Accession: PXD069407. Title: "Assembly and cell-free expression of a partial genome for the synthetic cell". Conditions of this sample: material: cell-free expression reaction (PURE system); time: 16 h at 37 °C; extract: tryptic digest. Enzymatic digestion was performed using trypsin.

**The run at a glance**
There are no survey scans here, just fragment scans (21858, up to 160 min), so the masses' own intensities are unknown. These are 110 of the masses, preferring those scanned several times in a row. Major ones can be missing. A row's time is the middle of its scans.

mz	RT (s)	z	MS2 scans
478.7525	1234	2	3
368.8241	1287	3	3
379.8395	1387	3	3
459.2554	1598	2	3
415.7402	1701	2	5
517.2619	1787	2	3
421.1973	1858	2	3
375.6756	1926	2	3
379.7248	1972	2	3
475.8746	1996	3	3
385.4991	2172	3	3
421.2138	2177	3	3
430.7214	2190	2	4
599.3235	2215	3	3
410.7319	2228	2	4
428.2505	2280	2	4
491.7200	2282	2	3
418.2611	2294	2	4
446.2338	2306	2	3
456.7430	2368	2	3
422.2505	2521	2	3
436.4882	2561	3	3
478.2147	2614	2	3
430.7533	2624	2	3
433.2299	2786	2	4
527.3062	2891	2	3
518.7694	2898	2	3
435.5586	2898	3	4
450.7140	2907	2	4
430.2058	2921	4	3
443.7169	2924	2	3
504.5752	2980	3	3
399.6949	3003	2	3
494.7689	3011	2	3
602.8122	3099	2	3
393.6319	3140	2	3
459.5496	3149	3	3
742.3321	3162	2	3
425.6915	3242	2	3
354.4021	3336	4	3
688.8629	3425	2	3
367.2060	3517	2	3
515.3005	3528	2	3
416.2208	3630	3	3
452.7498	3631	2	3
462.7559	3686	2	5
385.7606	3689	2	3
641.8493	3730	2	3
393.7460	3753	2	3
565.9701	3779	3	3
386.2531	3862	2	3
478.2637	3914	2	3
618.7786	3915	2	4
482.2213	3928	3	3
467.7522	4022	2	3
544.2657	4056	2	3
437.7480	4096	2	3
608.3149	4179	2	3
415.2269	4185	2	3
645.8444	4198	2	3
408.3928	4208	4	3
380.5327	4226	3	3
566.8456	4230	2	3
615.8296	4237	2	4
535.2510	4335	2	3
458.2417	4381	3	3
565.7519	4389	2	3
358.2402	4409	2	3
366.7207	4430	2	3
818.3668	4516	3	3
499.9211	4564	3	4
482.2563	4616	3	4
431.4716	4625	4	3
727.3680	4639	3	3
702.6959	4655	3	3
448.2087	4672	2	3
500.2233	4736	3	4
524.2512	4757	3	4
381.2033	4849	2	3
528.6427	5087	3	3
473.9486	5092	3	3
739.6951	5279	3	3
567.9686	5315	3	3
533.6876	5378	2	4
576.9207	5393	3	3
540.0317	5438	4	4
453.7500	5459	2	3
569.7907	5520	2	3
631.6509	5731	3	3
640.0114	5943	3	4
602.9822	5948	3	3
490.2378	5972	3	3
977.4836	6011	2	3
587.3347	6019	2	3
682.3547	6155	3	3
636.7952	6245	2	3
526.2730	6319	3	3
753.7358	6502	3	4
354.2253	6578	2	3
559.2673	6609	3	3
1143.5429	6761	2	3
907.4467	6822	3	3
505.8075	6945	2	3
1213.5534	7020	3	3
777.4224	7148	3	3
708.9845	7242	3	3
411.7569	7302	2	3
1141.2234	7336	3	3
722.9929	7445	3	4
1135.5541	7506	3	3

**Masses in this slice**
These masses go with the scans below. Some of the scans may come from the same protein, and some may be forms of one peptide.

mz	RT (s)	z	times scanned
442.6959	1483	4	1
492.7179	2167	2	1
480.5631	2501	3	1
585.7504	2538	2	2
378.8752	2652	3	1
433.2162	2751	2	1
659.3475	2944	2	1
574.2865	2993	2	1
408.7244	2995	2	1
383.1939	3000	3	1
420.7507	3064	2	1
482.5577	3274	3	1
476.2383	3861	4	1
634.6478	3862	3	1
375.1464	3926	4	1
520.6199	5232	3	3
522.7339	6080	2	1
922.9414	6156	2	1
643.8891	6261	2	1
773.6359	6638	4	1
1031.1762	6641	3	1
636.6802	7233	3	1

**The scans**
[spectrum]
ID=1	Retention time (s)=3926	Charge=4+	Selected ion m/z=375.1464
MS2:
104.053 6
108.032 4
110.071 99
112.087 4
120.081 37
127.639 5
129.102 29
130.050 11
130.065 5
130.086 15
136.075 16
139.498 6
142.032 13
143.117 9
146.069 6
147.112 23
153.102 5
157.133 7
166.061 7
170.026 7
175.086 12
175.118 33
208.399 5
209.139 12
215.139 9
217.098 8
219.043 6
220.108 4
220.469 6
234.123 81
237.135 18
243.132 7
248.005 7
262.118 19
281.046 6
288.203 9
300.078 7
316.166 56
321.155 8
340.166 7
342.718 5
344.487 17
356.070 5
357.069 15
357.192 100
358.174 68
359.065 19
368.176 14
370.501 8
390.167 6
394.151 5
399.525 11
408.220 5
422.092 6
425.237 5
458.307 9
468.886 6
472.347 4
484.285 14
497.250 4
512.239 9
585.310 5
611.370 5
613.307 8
Suggested sequence: no reliable match

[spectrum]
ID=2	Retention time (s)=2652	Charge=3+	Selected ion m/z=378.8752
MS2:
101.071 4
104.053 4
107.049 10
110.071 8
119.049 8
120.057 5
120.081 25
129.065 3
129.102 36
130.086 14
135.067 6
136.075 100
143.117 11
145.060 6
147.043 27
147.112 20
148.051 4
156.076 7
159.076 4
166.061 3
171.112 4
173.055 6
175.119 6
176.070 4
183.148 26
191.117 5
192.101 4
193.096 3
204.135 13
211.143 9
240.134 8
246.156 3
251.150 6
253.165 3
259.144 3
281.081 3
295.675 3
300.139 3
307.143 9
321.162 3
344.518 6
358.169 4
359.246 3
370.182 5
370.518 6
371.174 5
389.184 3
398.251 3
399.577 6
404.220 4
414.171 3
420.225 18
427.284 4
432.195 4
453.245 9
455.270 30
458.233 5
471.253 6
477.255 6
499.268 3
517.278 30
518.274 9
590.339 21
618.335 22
Suggested sequence: IRQGYPIGCK
Confidence: 99%
Protein: Large ribosomal subunit protein uL5 (rplE, P62401, Escherichia coli)
Peak annotations: Imm-Q 101.071; y1-H2O 129.102; y1-NH3 130.086; Imm-Y 136.075; int IG-CO 143.117; y1 147.112; int IG 171.112; int PI-CO 183.148; b3-NH3 2+ 191.117; int PI 211.143; b2-NH3 253.165; y5 2+ 259.144; y3 307.143; int PIGC 371.174; b3 398.251; y4 420.225; b4 455.270; y5 517.278; a5 590.339; b5 618.335

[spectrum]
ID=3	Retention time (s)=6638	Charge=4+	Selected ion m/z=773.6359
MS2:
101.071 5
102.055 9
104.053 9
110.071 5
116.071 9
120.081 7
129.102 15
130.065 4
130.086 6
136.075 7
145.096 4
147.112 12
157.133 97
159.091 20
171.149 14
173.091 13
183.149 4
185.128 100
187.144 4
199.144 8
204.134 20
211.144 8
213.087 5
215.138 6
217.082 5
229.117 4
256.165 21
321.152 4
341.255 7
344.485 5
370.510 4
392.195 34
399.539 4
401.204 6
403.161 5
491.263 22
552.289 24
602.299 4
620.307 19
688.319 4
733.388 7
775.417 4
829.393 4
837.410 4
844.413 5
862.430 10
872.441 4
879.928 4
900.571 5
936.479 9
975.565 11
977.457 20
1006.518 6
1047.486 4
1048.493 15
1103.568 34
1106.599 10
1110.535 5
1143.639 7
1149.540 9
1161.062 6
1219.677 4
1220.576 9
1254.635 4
Suggested sequence: LAAITDWTAENVHHAIQATADELEVGMGK
Confidence: 98%
Protein: Glutamate--tRNA ligase (gltX, P04805, Escherichia coli)
Peak annotations: Imm-Q 101.071; Imm-E 102.055; Imm-M 104.053; Imm-H 110.071; y1-H2O 129.102; y1-NH3 130.086; int TA-CO 145.096; y1 147.112; a2 157.133; Imm-W 159.091; int TA 173.091; b2 185.128; int IT-CO 187.144; y2 204.134; int IT 215.138; int TD 217.082; int EV 229.117; b3 256.165; y4 392.195; int AITD 401.204; int TDW 403.161; y5 491.263; y6-H2O 602.299; y6 620.307; y7 733.388; y8-H2O 844.413; y8 862.430; b8 872.441; b17 2+ 936.479; y9 977.457; y10 1048.493; y21 2+ 1110.535; y11 1149.540; y22 2+ 1161.062; y12 1220.576

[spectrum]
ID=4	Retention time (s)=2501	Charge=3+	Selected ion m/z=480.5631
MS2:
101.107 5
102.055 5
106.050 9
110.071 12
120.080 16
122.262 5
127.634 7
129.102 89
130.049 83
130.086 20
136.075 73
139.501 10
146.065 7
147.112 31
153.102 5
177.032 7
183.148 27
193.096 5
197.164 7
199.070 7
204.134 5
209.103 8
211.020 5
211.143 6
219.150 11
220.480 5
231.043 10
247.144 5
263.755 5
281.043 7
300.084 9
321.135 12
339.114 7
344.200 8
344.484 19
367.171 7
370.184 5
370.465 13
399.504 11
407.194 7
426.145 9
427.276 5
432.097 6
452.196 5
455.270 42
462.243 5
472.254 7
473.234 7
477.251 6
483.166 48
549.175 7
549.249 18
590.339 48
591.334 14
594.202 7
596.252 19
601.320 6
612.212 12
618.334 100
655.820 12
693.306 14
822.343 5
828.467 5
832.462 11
Suggested sequence: IRQGYPIGC[Glutathione]K
Confidence: 40%
Protein: Large ribosomal subunit protein uL5 (rplE, P62401, Escherichia coli), if the peptide is right
Peak annotations: Imm-K 101.107; y1-H2O 129.102; y1-NH3 130.086; Imm-Y 136.075; y1 147.112; a4 427.276; b4 455.270; a5 590.339; y3-H2O 594.202; y3 612.212; b5 618.334; y5 822.343; b7 828.467

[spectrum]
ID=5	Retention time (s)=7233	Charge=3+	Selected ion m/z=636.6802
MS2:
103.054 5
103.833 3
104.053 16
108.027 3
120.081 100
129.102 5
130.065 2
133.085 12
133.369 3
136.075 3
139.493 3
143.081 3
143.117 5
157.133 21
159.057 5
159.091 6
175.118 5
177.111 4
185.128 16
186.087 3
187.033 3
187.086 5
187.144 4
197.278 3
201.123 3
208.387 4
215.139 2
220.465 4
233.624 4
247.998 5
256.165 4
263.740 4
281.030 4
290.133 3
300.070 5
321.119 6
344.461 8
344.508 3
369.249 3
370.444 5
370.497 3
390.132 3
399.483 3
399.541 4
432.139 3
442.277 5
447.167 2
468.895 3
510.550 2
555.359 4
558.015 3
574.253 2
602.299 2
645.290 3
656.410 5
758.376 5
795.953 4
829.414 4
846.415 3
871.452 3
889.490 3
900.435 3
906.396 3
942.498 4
Suggested sequence: MWEFFERLITIAVPR
Confidence: 90%
Protein: Large ribosomal subunit protein uL5 (rplE, P62401, Escherichia coli)
Peak annotations: Imm-M 104.053; Imm-F 120.081; Imm-W 159.091; y1 175.118; a2 290.133; y4 442.277; b3 447.167; y5 555.359; y6 656.410; y13 2+ 795.953

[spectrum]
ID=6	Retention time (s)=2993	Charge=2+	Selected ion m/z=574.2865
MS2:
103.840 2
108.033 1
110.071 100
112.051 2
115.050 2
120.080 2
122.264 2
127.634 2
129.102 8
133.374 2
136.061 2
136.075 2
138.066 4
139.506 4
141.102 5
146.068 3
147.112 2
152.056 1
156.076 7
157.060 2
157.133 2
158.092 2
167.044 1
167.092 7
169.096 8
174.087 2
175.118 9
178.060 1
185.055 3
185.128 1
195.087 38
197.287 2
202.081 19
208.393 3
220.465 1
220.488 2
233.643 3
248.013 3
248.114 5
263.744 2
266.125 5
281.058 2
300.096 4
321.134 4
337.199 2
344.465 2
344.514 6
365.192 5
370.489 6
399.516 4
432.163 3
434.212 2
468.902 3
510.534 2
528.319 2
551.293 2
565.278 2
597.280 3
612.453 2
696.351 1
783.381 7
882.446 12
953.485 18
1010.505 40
Suggested sequence: HGAVSVMQYR
Confidence: 99%
Protein: Glutamate--tRNA ligase (gltX, P04805, Escherichia coli)
Peak annotations: Imm-H 110.071; Imm-Y 136.075; y1-NH3 158.092; a2 167.092; y1 175.118; b2 195.087; b3-H2O 248.114; b3 266.125; a4 337.199; b4 365.192; b5-H2O 434.212; b6 551.293; p-H2O 2+ 565.278; y4 597.280; y5 696.351; y6 783.381; y7 882.446; y8 953.485; y9 1010.505

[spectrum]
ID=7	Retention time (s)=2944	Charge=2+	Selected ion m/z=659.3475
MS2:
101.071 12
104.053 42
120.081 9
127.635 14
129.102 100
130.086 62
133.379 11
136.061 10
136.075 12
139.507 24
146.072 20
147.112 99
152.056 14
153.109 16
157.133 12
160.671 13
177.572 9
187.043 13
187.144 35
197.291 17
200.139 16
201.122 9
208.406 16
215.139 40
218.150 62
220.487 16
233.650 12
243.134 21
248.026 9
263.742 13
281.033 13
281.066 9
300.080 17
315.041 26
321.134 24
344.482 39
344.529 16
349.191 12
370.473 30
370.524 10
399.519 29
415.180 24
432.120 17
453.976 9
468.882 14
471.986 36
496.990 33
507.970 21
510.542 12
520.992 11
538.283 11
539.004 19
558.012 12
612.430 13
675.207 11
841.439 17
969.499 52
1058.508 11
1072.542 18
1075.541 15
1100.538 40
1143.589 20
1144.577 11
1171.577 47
Suggested sequence: LEALREEQMAK
Confidence: 99%
Protein: Glutamate--tRNA ligase (gltX, P04805, Escherichia coli)
Peak annotations: Imm-Q 101.071; Imm-M 104.053; y1-H2O 129.102; y1-NH3 130.086; y1 147.112; y2-H2O 200.139; y2-NH3 201.122; a2 215.139; y2 218.150; b2 243.134; y3 349.191; y9 2+ 538.283; b7 841.439; b8 969.499; a9 1072.542; b9 1100.538; a10 1143.589; b10 1171.577

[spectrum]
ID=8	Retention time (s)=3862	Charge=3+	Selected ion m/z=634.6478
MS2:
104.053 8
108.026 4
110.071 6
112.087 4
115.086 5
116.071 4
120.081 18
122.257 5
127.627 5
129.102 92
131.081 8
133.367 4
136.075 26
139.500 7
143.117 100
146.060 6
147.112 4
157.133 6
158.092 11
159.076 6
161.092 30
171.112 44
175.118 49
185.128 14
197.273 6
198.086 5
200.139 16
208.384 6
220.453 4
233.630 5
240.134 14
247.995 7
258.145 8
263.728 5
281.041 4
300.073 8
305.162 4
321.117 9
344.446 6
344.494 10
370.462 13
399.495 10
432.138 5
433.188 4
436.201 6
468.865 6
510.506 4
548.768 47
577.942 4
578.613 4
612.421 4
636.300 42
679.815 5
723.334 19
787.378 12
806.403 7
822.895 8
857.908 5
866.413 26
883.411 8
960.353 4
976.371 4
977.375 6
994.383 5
Suggested sequence: GLSAKSFDGRGNYSMGVR
Confidence: 90%
Protein: Large ribosomal subunit protein uL5 (rplE, P62401, Escherichia coli)
Peak annotations: Imm-M 104.053; Imm-R-NH3 112.087; Imm-F 120.081; int SA-CO 131.081; Imm-Y 136.075; a2 143.117; y1-NH3 158.092; int SA 159.076; b2 171.112; y1 175.118; int AK 200.139; b3-H2O 240.134; b3 258.145; y10 2+ 548.768; y16 3+ 577.942; y12 2+ 679.815; y13 2+ 723.334; y14 2+ 787.378; b8 806.403; y15 2+ 822.895; y16-NH3 2+ 857.908; y16 2+ 866.413; y8 883.411

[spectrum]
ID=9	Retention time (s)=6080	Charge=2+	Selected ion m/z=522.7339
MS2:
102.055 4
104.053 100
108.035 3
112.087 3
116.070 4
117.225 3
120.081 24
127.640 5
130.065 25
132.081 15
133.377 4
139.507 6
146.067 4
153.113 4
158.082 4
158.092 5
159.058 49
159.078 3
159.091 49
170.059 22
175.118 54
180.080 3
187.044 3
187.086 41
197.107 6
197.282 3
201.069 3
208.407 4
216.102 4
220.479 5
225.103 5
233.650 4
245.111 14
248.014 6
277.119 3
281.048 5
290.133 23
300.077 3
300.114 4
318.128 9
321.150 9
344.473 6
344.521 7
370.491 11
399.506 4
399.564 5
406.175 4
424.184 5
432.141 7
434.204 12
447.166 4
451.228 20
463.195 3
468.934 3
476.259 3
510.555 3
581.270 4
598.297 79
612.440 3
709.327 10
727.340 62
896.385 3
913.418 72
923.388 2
Suggested sequence: MWEFFER
Confidence: 99%
Protein: Large ribosomal subunit protein uL5 (rplE, P62401, Escherichia coli)
Peak annotations: Imm-E 102.055; Imm-M 104.053; Imm-R-NH3 112.087; Imm-F 120.081; y1-NH3 158.092; Imm-W 159.091; y1 175.118; int EF 277.119; a2 290.133; b2-H2O 300.114; b2 318.128; int EFF-H2O 406.175; int EFF 424.184; y3-NH3 434.204; b3 447.166; y3 451.228; int WEF 463.195; y4-NH3 581.270; y4 598.297; y5-H2O 709.327; y5 727.340; y6-NH3 896.385; y6 913.418

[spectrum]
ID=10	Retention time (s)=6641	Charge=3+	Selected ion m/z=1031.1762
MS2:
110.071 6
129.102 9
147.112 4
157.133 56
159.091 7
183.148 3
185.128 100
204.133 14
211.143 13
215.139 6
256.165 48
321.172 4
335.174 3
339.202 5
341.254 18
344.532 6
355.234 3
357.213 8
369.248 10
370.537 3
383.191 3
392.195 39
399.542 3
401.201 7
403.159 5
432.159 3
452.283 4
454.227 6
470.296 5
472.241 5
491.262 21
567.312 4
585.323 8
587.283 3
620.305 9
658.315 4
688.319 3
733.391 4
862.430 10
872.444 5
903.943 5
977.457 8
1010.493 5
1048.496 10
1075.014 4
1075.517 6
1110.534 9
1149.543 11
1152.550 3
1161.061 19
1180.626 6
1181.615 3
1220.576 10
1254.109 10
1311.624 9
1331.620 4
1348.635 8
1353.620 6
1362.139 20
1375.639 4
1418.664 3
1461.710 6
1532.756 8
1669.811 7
The same neutral mass as scan 3, in a different charge state and at about the same time. The peaks in common include scan 3's y7, y8, y9, y10, y11, y12, y21 2+ and y22 2+.
Suggested sequence: LAAITDWTAENVHHAIQATADELEVGMGK
Confidence: 99%
Protein: Glutamate--tRNA ligase (gltX, P04805, Escherichia coli)
Peak annotations: Imm-H 110.071; y1-H2O 129.102; y1 147.112; a2 157.133; Imm-W 159.091; b2 185.128; y2 204.133; int IT 215.139; b3 256.165; y3 335.174; a4 341.254; int AAIT 357.213; b4 369.248; y4 392.195; int AITD 401.201; int TDW 403.159; b5-H2O 452.283; b5 470.296; y5 491.262; b6-H2O 567.312; b6 585.323; y6 620.305; y7 733.391; y8 862.430; b8 872.444; y17 2+ 903.943; y9 977.457; y19 2+ 1010.493; y10 1048.496; y20 2+ 1075.014; y20 2+ iso1 1075.517; y21 2+ 1110.534; y11 1149.543; y22-NH3 2+ 1152.550; y22 2+ 1161.061; y12 1220.576; y23 2+ 1254.109; y24 2+ 1311.624; y13-NH3 1331.620; y13 1348.635; y25-NH3 2+ 1353.620; y25 2+ 1362.139; y26 2+ 1418.664; y14 1461.710; y15 1532.756; y16 1669.811

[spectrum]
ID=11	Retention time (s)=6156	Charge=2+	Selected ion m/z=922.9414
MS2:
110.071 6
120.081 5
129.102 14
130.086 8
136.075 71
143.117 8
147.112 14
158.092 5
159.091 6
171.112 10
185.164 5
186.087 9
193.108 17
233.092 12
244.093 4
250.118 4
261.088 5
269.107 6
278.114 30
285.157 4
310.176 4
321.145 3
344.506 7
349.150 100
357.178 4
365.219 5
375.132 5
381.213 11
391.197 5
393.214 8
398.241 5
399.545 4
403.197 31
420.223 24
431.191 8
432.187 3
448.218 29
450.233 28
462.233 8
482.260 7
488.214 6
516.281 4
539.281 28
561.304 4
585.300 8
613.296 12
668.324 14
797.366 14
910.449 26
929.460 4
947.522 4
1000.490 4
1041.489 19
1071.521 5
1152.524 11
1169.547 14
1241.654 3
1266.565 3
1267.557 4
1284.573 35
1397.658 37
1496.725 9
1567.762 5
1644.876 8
Suggested sequence: YNAVIDQMLEEGTAYK
Confidence: 99%
Protein: Glutamate--tRNA ligase (gltX, P04805, Escherichia coli)
Peak annotations: y1-H2O 129.102; y1-NH3 130.086; Imm-Y 136.075; int AV-CO 143.117; y1 147.112; int NA-CO 158.092; int AV 171.112; int NA 186.087; int DQ 244.093; a2 250.118; b2-NH3 261.088; b2 278.114; int NAV 285.157; y2 310.176; b3 349.150; int IDQ 357.178; int DQM 375.132; y3 381.213; int NAVI 398.241; a4 420.223; b4-NH3 431.191; b4 448.218; y4 482.260; int IDQM 488.214; y5 539.281; b5 561.304; y6 668.324; y7 797.366; y8 910.449; y9 1041.489; y10-NH3 1152.524; y10 1169.547; y11-H2O 1266.565; y11-NH3 1267.557; y11 1284.573; y12 1397.658; y13 1496.725; y14 1567.762

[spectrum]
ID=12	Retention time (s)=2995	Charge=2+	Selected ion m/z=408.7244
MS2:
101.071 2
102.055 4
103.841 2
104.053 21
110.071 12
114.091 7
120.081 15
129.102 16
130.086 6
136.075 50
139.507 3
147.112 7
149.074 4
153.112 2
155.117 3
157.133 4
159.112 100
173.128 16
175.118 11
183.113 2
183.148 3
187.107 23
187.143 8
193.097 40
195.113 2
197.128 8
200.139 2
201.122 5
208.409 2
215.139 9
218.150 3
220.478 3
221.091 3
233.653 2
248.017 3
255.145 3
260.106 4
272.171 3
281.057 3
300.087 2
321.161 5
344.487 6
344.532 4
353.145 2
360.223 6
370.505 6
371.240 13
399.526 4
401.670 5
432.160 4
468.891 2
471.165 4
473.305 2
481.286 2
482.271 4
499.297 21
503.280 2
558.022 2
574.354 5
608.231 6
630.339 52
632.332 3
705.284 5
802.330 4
Suggested sequence: SVMQVPR
Confidence: 99%
Protein: Large ribosomal subunit protein uL5 (rplE, P62401, Escherichia coli)
Peak annotations: Imm-Q 101.071; Imm-M 104.053; a2 159.112; y1 175.118; b2 187.107; int VP 197.128; y2-NH3 255.145; int MQ 260.106; y2 272.171; y3 371.240; y4-H2O 481.286; y4-NH3 482.271; y4 499.297; y5 630.339

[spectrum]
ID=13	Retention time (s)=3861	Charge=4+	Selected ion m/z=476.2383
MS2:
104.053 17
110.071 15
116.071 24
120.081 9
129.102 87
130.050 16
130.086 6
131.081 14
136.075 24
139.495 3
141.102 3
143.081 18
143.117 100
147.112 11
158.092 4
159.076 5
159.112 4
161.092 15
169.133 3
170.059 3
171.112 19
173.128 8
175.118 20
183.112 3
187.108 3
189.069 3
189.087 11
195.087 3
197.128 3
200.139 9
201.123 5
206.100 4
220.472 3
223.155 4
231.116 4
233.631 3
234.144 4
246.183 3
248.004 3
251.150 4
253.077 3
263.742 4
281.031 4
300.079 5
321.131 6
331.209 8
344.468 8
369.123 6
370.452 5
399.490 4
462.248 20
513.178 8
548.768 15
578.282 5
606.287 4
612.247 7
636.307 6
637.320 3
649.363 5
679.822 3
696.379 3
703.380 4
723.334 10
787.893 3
Same neutral mass as scan 8, at another charge and at about the same time. Recurring here: scan 8's b2, y1, y10 2+, y12 2+ and y13 2+.
Suggested sequence: GLSAKSFDGRGNYSMGVR
Confidence: 90%
Protein: Large ribosomal subunit protein uL5 (rplE, P62401, Escherichia coli)
Peak annotations: Imm-M 104.053; Imm-F 120.081; Imm-Y 136.075; a2 143.117; y1-NH3 158.092; b2 171.112; y1 175.118; y3 331.209; y4 462.248; y10 2+ 548.768; y11 2+ 606.287; y12 2+ 679.822; y13 2+ 723.334

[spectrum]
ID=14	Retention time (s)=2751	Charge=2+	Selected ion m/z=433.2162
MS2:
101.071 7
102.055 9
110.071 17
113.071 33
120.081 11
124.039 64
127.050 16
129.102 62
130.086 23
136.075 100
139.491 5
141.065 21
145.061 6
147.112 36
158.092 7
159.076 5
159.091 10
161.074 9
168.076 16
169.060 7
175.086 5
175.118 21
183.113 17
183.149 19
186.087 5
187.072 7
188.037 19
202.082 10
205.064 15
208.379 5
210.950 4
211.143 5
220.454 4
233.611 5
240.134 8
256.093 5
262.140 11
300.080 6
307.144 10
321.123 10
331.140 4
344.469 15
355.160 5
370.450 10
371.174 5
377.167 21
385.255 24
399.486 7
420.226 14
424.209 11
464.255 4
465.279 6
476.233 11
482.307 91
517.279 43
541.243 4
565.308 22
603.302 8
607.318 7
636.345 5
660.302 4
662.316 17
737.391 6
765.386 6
Compared with scan 2, the neutral mass is about 269.19 Da lighter. Recurring here: that scan's y1, y3, y4 and y5. Shifted by that mass: scan 2's b4 to 186.087 (b2 here).
Suggested sequence: QGYPIGCK
Confidence: 99%
Protein: Large ribosomal subunit protein uL5 (rplE, P62401, Escherichia coli)
Peak annotations: a1 101.071; y1-H2O 129.102; y1-NH3 130.086; Imm-Y 136.075; y1 147.112; a2 158.092; b2-H2O 168.076; b2-NH3 169.060; b2 186.087; y3 307.144; b3-H2O 331.140; int PIGC 371.174; y4 420.226; p-H2O 2+ 424.209; y5 517.279

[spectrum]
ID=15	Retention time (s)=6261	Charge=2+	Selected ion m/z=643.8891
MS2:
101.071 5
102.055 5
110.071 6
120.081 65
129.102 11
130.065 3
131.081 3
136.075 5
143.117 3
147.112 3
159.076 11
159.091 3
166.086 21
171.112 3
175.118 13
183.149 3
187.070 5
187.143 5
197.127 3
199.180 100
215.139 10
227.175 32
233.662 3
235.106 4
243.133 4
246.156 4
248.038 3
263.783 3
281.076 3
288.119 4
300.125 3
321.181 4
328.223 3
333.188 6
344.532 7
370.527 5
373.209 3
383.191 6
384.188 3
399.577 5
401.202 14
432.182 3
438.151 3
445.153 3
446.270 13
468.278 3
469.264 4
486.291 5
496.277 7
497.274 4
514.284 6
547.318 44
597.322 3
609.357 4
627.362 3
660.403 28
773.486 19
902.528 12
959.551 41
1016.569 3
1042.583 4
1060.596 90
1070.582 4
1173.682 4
Suggested sequence: LLTGELLTLASR
Confidence: 99%
Protein: Beta-lactamase (blaTEM-1, Q4AE67, Escherichia coli)
Peak annotations: Imm-E 102.055; int TG-CO 131.081; int TG 159.076; y1 175.118; int GE 187.070; int LT-CO 187.143; int LT-H2O 197.127; a2 199.180; int LT 215.139; b2 227.175; int EL 243.133; int TGE 288.119; b3 328.223; y3 333.188; int TLAS 373.209; int LTGE 401.202; y4 446.270; a5 486.291; b5-H2O 496.277; b5 514.284; y5 547.318; b6-H2O 609.357; y6 660.403; y7 773.486; y8 902.528; y9 959.551; y10-H2O 1042.583; y10 1060.596; y11 1173.682

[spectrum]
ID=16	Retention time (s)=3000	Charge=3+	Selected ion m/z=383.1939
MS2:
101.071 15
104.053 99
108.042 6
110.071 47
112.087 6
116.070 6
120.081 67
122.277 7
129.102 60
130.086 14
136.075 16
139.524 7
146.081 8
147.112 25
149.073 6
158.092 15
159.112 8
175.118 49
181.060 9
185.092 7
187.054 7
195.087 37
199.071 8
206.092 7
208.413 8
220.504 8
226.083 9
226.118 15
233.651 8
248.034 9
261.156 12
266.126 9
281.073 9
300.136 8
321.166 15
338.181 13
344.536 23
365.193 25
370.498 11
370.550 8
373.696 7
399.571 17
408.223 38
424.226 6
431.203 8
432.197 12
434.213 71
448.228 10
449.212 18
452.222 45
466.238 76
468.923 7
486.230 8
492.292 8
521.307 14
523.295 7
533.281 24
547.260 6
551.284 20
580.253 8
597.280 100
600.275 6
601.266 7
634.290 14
The same neutral mass as scan 6, in a different charge state and at about the same time. The peaks in common include scan 6's b2, b3, b4, b6, y1 and y4.
Suggested sequence: HGAVSVMQYR
Confidence: 99%
Protein: Glutamate--tRNA ligase (gltX, P04805, Escherichia coli)
Peak annotations: Imm-Q 101.071; Imm-M 104.053; Imm-H 110.071; Imm-R-NH3 112.087; Imm-Y 136.075; y1-NH3 158.092; y1 175.118; b2 195.087; b3 266.126; y2 338.181; b4 365.193; a5 424.226; b5-H2O 434.213; y3-H2O 448.228; y3-NH3 449.212; b5 452.222; y3 466.238; a6 523.295; b6-H2O 533.281; b6 551.284; y4-NH3 580.253; y4 597.280

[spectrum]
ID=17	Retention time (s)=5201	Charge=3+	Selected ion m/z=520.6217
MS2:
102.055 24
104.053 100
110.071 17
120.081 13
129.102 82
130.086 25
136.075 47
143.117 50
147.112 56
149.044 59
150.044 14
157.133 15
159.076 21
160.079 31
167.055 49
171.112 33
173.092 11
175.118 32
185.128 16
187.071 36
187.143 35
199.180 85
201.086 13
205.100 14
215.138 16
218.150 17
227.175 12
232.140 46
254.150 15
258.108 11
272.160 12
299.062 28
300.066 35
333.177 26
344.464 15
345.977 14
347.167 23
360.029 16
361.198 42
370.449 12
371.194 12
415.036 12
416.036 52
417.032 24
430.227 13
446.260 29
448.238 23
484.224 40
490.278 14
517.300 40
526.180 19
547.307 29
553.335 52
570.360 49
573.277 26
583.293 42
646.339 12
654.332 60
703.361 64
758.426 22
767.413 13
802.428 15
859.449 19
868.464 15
Suggested sequence: KITLNMGVGEAIADK
Confidence: 99%
Protein: Large ribosomal subunit protein uL5 (rplE, P62401, Escherichia coli)
Peak annotations: Imm-E 102.055; Imm-M 104.053; y1-H2O 129.102; y1-NH3 130.086; y1 147.112; int GEA 258.108; y3 333.177; int GEAI 371.194; y9 2+ 430.227; y4 446.260; y5 517.300; b5-NH3 553.335; b5 570.360; y6 646.339; y7 703.361; b7 758.426; y8 802.428; y9 859.449

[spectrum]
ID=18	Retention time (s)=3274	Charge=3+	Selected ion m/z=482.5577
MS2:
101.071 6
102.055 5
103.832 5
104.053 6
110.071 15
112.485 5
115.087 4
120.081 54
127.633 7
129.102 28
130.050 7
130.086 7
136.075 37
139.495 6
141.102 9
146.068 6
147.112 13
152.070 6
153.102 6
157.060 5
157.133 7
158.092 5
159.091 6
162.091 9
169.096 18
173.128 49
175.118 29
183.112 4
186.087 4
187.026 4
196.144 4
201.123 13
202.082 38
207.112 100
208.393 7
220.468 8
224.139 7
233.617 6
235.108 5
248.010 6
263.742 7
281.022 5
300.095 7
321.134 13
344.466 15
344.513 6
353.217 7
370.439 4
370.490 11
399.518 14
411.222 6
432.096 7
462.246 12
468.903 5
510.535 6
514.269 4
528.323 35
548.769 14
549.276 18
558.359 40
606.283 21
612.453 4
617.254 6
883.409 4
Against scan 8, this peptide measures about 456.27 Da lighter. Shared peaks include scan 8's y1, y8 and y10 2+.
Suggested sequence: SFDGRGNYSMGVR
Confidence: 99%
Protein: Large ribosomal subunit protein uL5 (rplE, P62401, Escherichia coli)
Peak annotations: Imm-M 104.053; Imm-F 120.081; Imm-Y 136.075; y1-NH3 158.092; y1 175.118; a2 207.112; b2 235.108; y4 462.246; y10 2+ 548.769; y5 549.276; y11 2+ 606.283; y8 883.409

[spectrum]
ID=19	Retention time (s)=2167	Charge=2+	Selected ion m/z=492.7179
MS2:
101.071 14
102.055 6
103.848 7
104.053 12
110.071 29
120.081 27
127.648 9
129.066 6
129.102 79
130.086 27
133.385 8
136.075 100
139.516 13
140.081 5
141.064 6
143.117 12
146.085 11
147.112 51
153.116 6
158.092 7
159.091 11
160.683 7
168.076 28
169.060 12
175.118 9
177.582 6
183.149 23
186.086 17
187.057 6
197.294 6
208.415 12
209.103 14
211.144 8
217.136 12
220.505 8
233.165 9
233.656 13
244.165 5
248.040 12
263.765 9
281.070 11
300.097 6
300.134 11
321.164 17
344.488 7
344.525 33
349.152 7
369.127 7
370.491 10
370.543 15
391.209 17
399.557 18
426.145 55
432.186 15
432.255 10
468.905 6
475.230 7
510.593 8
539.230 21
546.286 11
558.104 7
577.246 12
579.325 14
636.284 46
Against scan 14, the neutral mass is about 119.00 Da heavier. Shared peaks include scan 14's b2 and y1. Shifted by that mass: that scan's y3 to 426.145, y4 to 539.230, y5 to 636.284.
Suggested sequence: QGYPIGC[Cysteinyl]K
Confidence: 90%
Protein: Large ribosomal subunit protein uL5 (rplE, P62401, Escherichia coli)
Peak annotations: a1 101.071; y1-H2O 129.102; y1-NH3 130.086; Imm-Y 136.075; y1 147.112; a2 158.092; b2-H2O 168.076; b2-NH3 169.060; b2 186.086; b3 349.152; y2 369.127; y3 426.145; y4 539.230; y5 636.284

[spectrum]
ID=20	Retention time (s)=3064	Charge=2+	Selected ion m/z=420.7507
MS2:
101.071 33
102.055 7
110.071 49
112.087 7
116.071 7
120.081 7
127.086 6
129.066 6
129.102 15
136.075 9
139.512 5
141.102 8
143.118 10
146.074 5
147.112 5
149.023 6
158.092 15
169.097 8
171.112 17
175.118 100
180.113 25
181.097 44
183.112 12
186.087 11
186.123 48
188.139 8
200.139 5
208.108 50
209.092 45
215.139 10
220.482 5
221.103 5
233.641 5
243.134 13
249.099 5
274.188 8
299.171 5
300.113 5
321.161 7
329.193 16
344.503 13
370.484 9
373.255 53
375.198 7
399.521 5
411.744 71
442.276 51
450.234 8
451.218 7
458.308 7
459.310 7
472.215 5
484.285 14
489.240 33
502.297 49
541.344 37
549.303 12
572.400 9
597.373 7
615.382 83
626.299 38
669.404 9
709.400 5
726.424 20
Suggested sequence: QPLEVVR
Confidence: 99%
Protein: Glutamate--tRNA ligase (gltX, P04805, Escherichia coli)
Peak annotations: a1 101.071; Imm-E 102.055; Imm-R-NH3 112.087; y1-NH3 158.092; y1 175.118; b2-H2O 208.108; b2-NH3 209.092; int LE-CO 215.139; int LE 243.134; y2 274.188; y3 373.255; p-H2O 2+ 411.744; b4-H2O 450.234; b4-NH3 451.218; y4-H2O 484.285; y4 502.297; b5-H2O 549.303; y5-H2O 597.373; y5 615.382

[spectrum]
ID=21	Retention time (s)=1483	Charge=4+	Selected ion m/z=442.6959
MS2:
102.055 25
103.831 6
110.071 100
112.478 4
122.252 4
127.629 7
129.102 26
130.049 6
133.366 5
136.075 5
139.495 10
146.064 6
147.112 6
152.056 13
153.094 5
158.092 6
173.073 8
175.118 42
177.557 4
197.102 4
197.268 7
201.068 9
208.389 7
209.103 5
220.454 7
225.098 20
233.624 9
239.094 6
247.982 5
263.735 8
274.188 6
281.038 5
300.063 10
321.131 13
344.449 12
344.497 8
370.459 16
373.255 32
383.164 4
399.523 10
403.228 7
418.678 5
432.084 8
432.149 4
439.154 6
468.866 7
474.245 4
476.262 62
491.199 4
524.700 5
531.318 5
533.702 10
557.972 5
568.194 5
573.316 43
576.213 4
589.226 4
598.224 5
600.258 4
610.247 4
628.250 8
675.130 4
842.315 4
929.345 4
Suggested sequence: HSHEHHADDEPCVVR
Confidence: 99%
Protein: Glutamate--tRNA ligase (gltX, P04805, Escherichia coli)
Peak annotations: Imm-E 102.055; Imm-H 110.071; y1-NH3 158.092; int PC-CO 173.073; y1 175.118; a2 197.102; int PC 201.068; int HA 209.103; b2 225.098; y2 274.188; y3 373.255; b6 2+ 383.164; b7 2+ 418.678; int HADD 439.154; y4 476.262; b4 491.199; b9-H2O 2+ 524.700; b9 2+ 533.702; y5 573.316; b10-H2O 2+ 589.226; b10 2+ 598.224; a5 600.258; b5-H2O 610.247; b5 628.250

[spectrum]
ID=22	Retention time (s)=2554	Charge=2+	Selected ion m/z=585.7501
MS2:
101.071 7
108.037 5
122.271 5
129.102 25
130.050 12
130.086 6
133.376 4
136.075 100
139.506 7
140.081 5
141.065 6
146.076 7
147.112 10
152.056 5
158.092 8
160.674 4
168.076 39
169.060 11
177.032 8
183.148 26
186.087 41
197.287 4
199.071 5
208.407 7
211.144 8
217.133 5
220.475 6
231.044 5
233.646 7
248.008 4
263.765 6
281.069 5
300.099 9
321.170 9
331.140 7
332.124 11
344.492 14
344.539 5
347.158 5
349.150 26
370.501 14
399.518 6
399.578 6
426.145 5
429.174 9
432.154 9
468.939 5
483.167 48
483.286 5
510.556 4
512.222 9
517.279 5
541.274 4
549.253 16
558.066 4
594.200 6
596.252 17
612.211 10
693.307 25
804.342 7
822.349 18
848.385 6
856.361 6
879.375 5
Against scan 14, the neutral mass is about 305.07 Da heavier. Recurring here: that scan's b2 and y1. Moved by the same mass: that scan's y3 to 612.211, y5 to 822.349.
Suggested sequence: QGYPIGC[Glutathione]K
Confidence: 90%
Protein: Large ribosomal subunit protein uL5 (rplE, P62401, Escherichia coli)
Peak annotations: a1 101.071; y1-H2O 129.102; y1-NH3 130.086; Imm-Y 136.075; y1 147.112; a2 158.092; b2-H2O 168.076; b2-NH3 169.060; int PI-CO 183.148; b2 186.087; int PI 211.144; b3-H2O 331.140; b3-NH3 332.124; b3 349.150; b4-NH3 429.174; b5-H2O 541.274; y3-H2O 594.200; y3 612.211; y5 822.349

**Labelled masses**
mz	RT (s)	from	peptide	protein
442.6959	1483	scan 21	HSHEHHADDEPCVVR	gltX
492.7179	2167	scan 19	QGYPIGC[Cysteinyl]K	rplE
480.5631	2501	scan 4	IRQGYPIGC[Glutathione]K (only a guess)	rplE, if the peptide is right
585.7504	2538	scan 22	QGYPIGC[Glutathione]K	rplE
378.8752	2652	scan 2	IRQGYPIGCK	rplE
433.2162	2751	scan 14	QGYPIGCK	rplE
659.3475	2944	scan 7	LEALREEQMAK	gltX
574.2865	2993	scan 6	HGAVSVMQYR	gltX
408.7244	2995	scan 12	SVMQVPR	rplE
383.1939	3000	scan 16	HGAVSVMQYR	gltX
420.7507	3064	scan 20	QPLEVVR	gltX
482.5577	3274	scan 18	SFDGRGNYSMGVR	rplE
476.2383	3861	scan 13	GLSAKSFDGRGNYSMGVR	rplE
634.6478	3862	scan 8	GLSAKSFDGRGNYSMGVR	rplE
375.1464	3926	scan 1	unassigned	-
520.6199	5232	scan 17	KITLNMGVGEAIADK	rplE
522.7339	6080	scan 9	MWEFFER	rplE
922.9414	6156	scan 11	YNAVIDQMLEEGTAYK	gltX
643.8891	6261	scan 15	LLTGELLTLASR	blaTEM-1
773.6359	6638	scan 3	LAAITDWTAENVHHAIQATADELEVGMGK	gltX
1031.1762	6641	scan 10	LAAITDWTAENVHHAIQATADELEVGMGK	gltX
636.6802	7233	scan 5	MWEFFERLITIAVPR	rplE

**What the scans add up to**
- Scans 2, 5, 8, 9, 12, 13, 14, 17, 18, 19 and 22: 8 peptides of Large ribosomal subunit protein uL5 (rplE, P62401, Escherichia coli). These scans cover residues 24-30, 33-47, 79-88, 96-110 and 116-133 of its 179 residues. Scan 4 may belong here too.
- Scans 3, 6, 7, 10, 11, 16, 20 and 21: 6 peptides of Glutamate--tRNA ligase (gltX, P04805, Escherichia coli). These scans cover residues 82-97, 105-115, 127-141, 242-251, 386-392 and 395-423 of its 471 residues.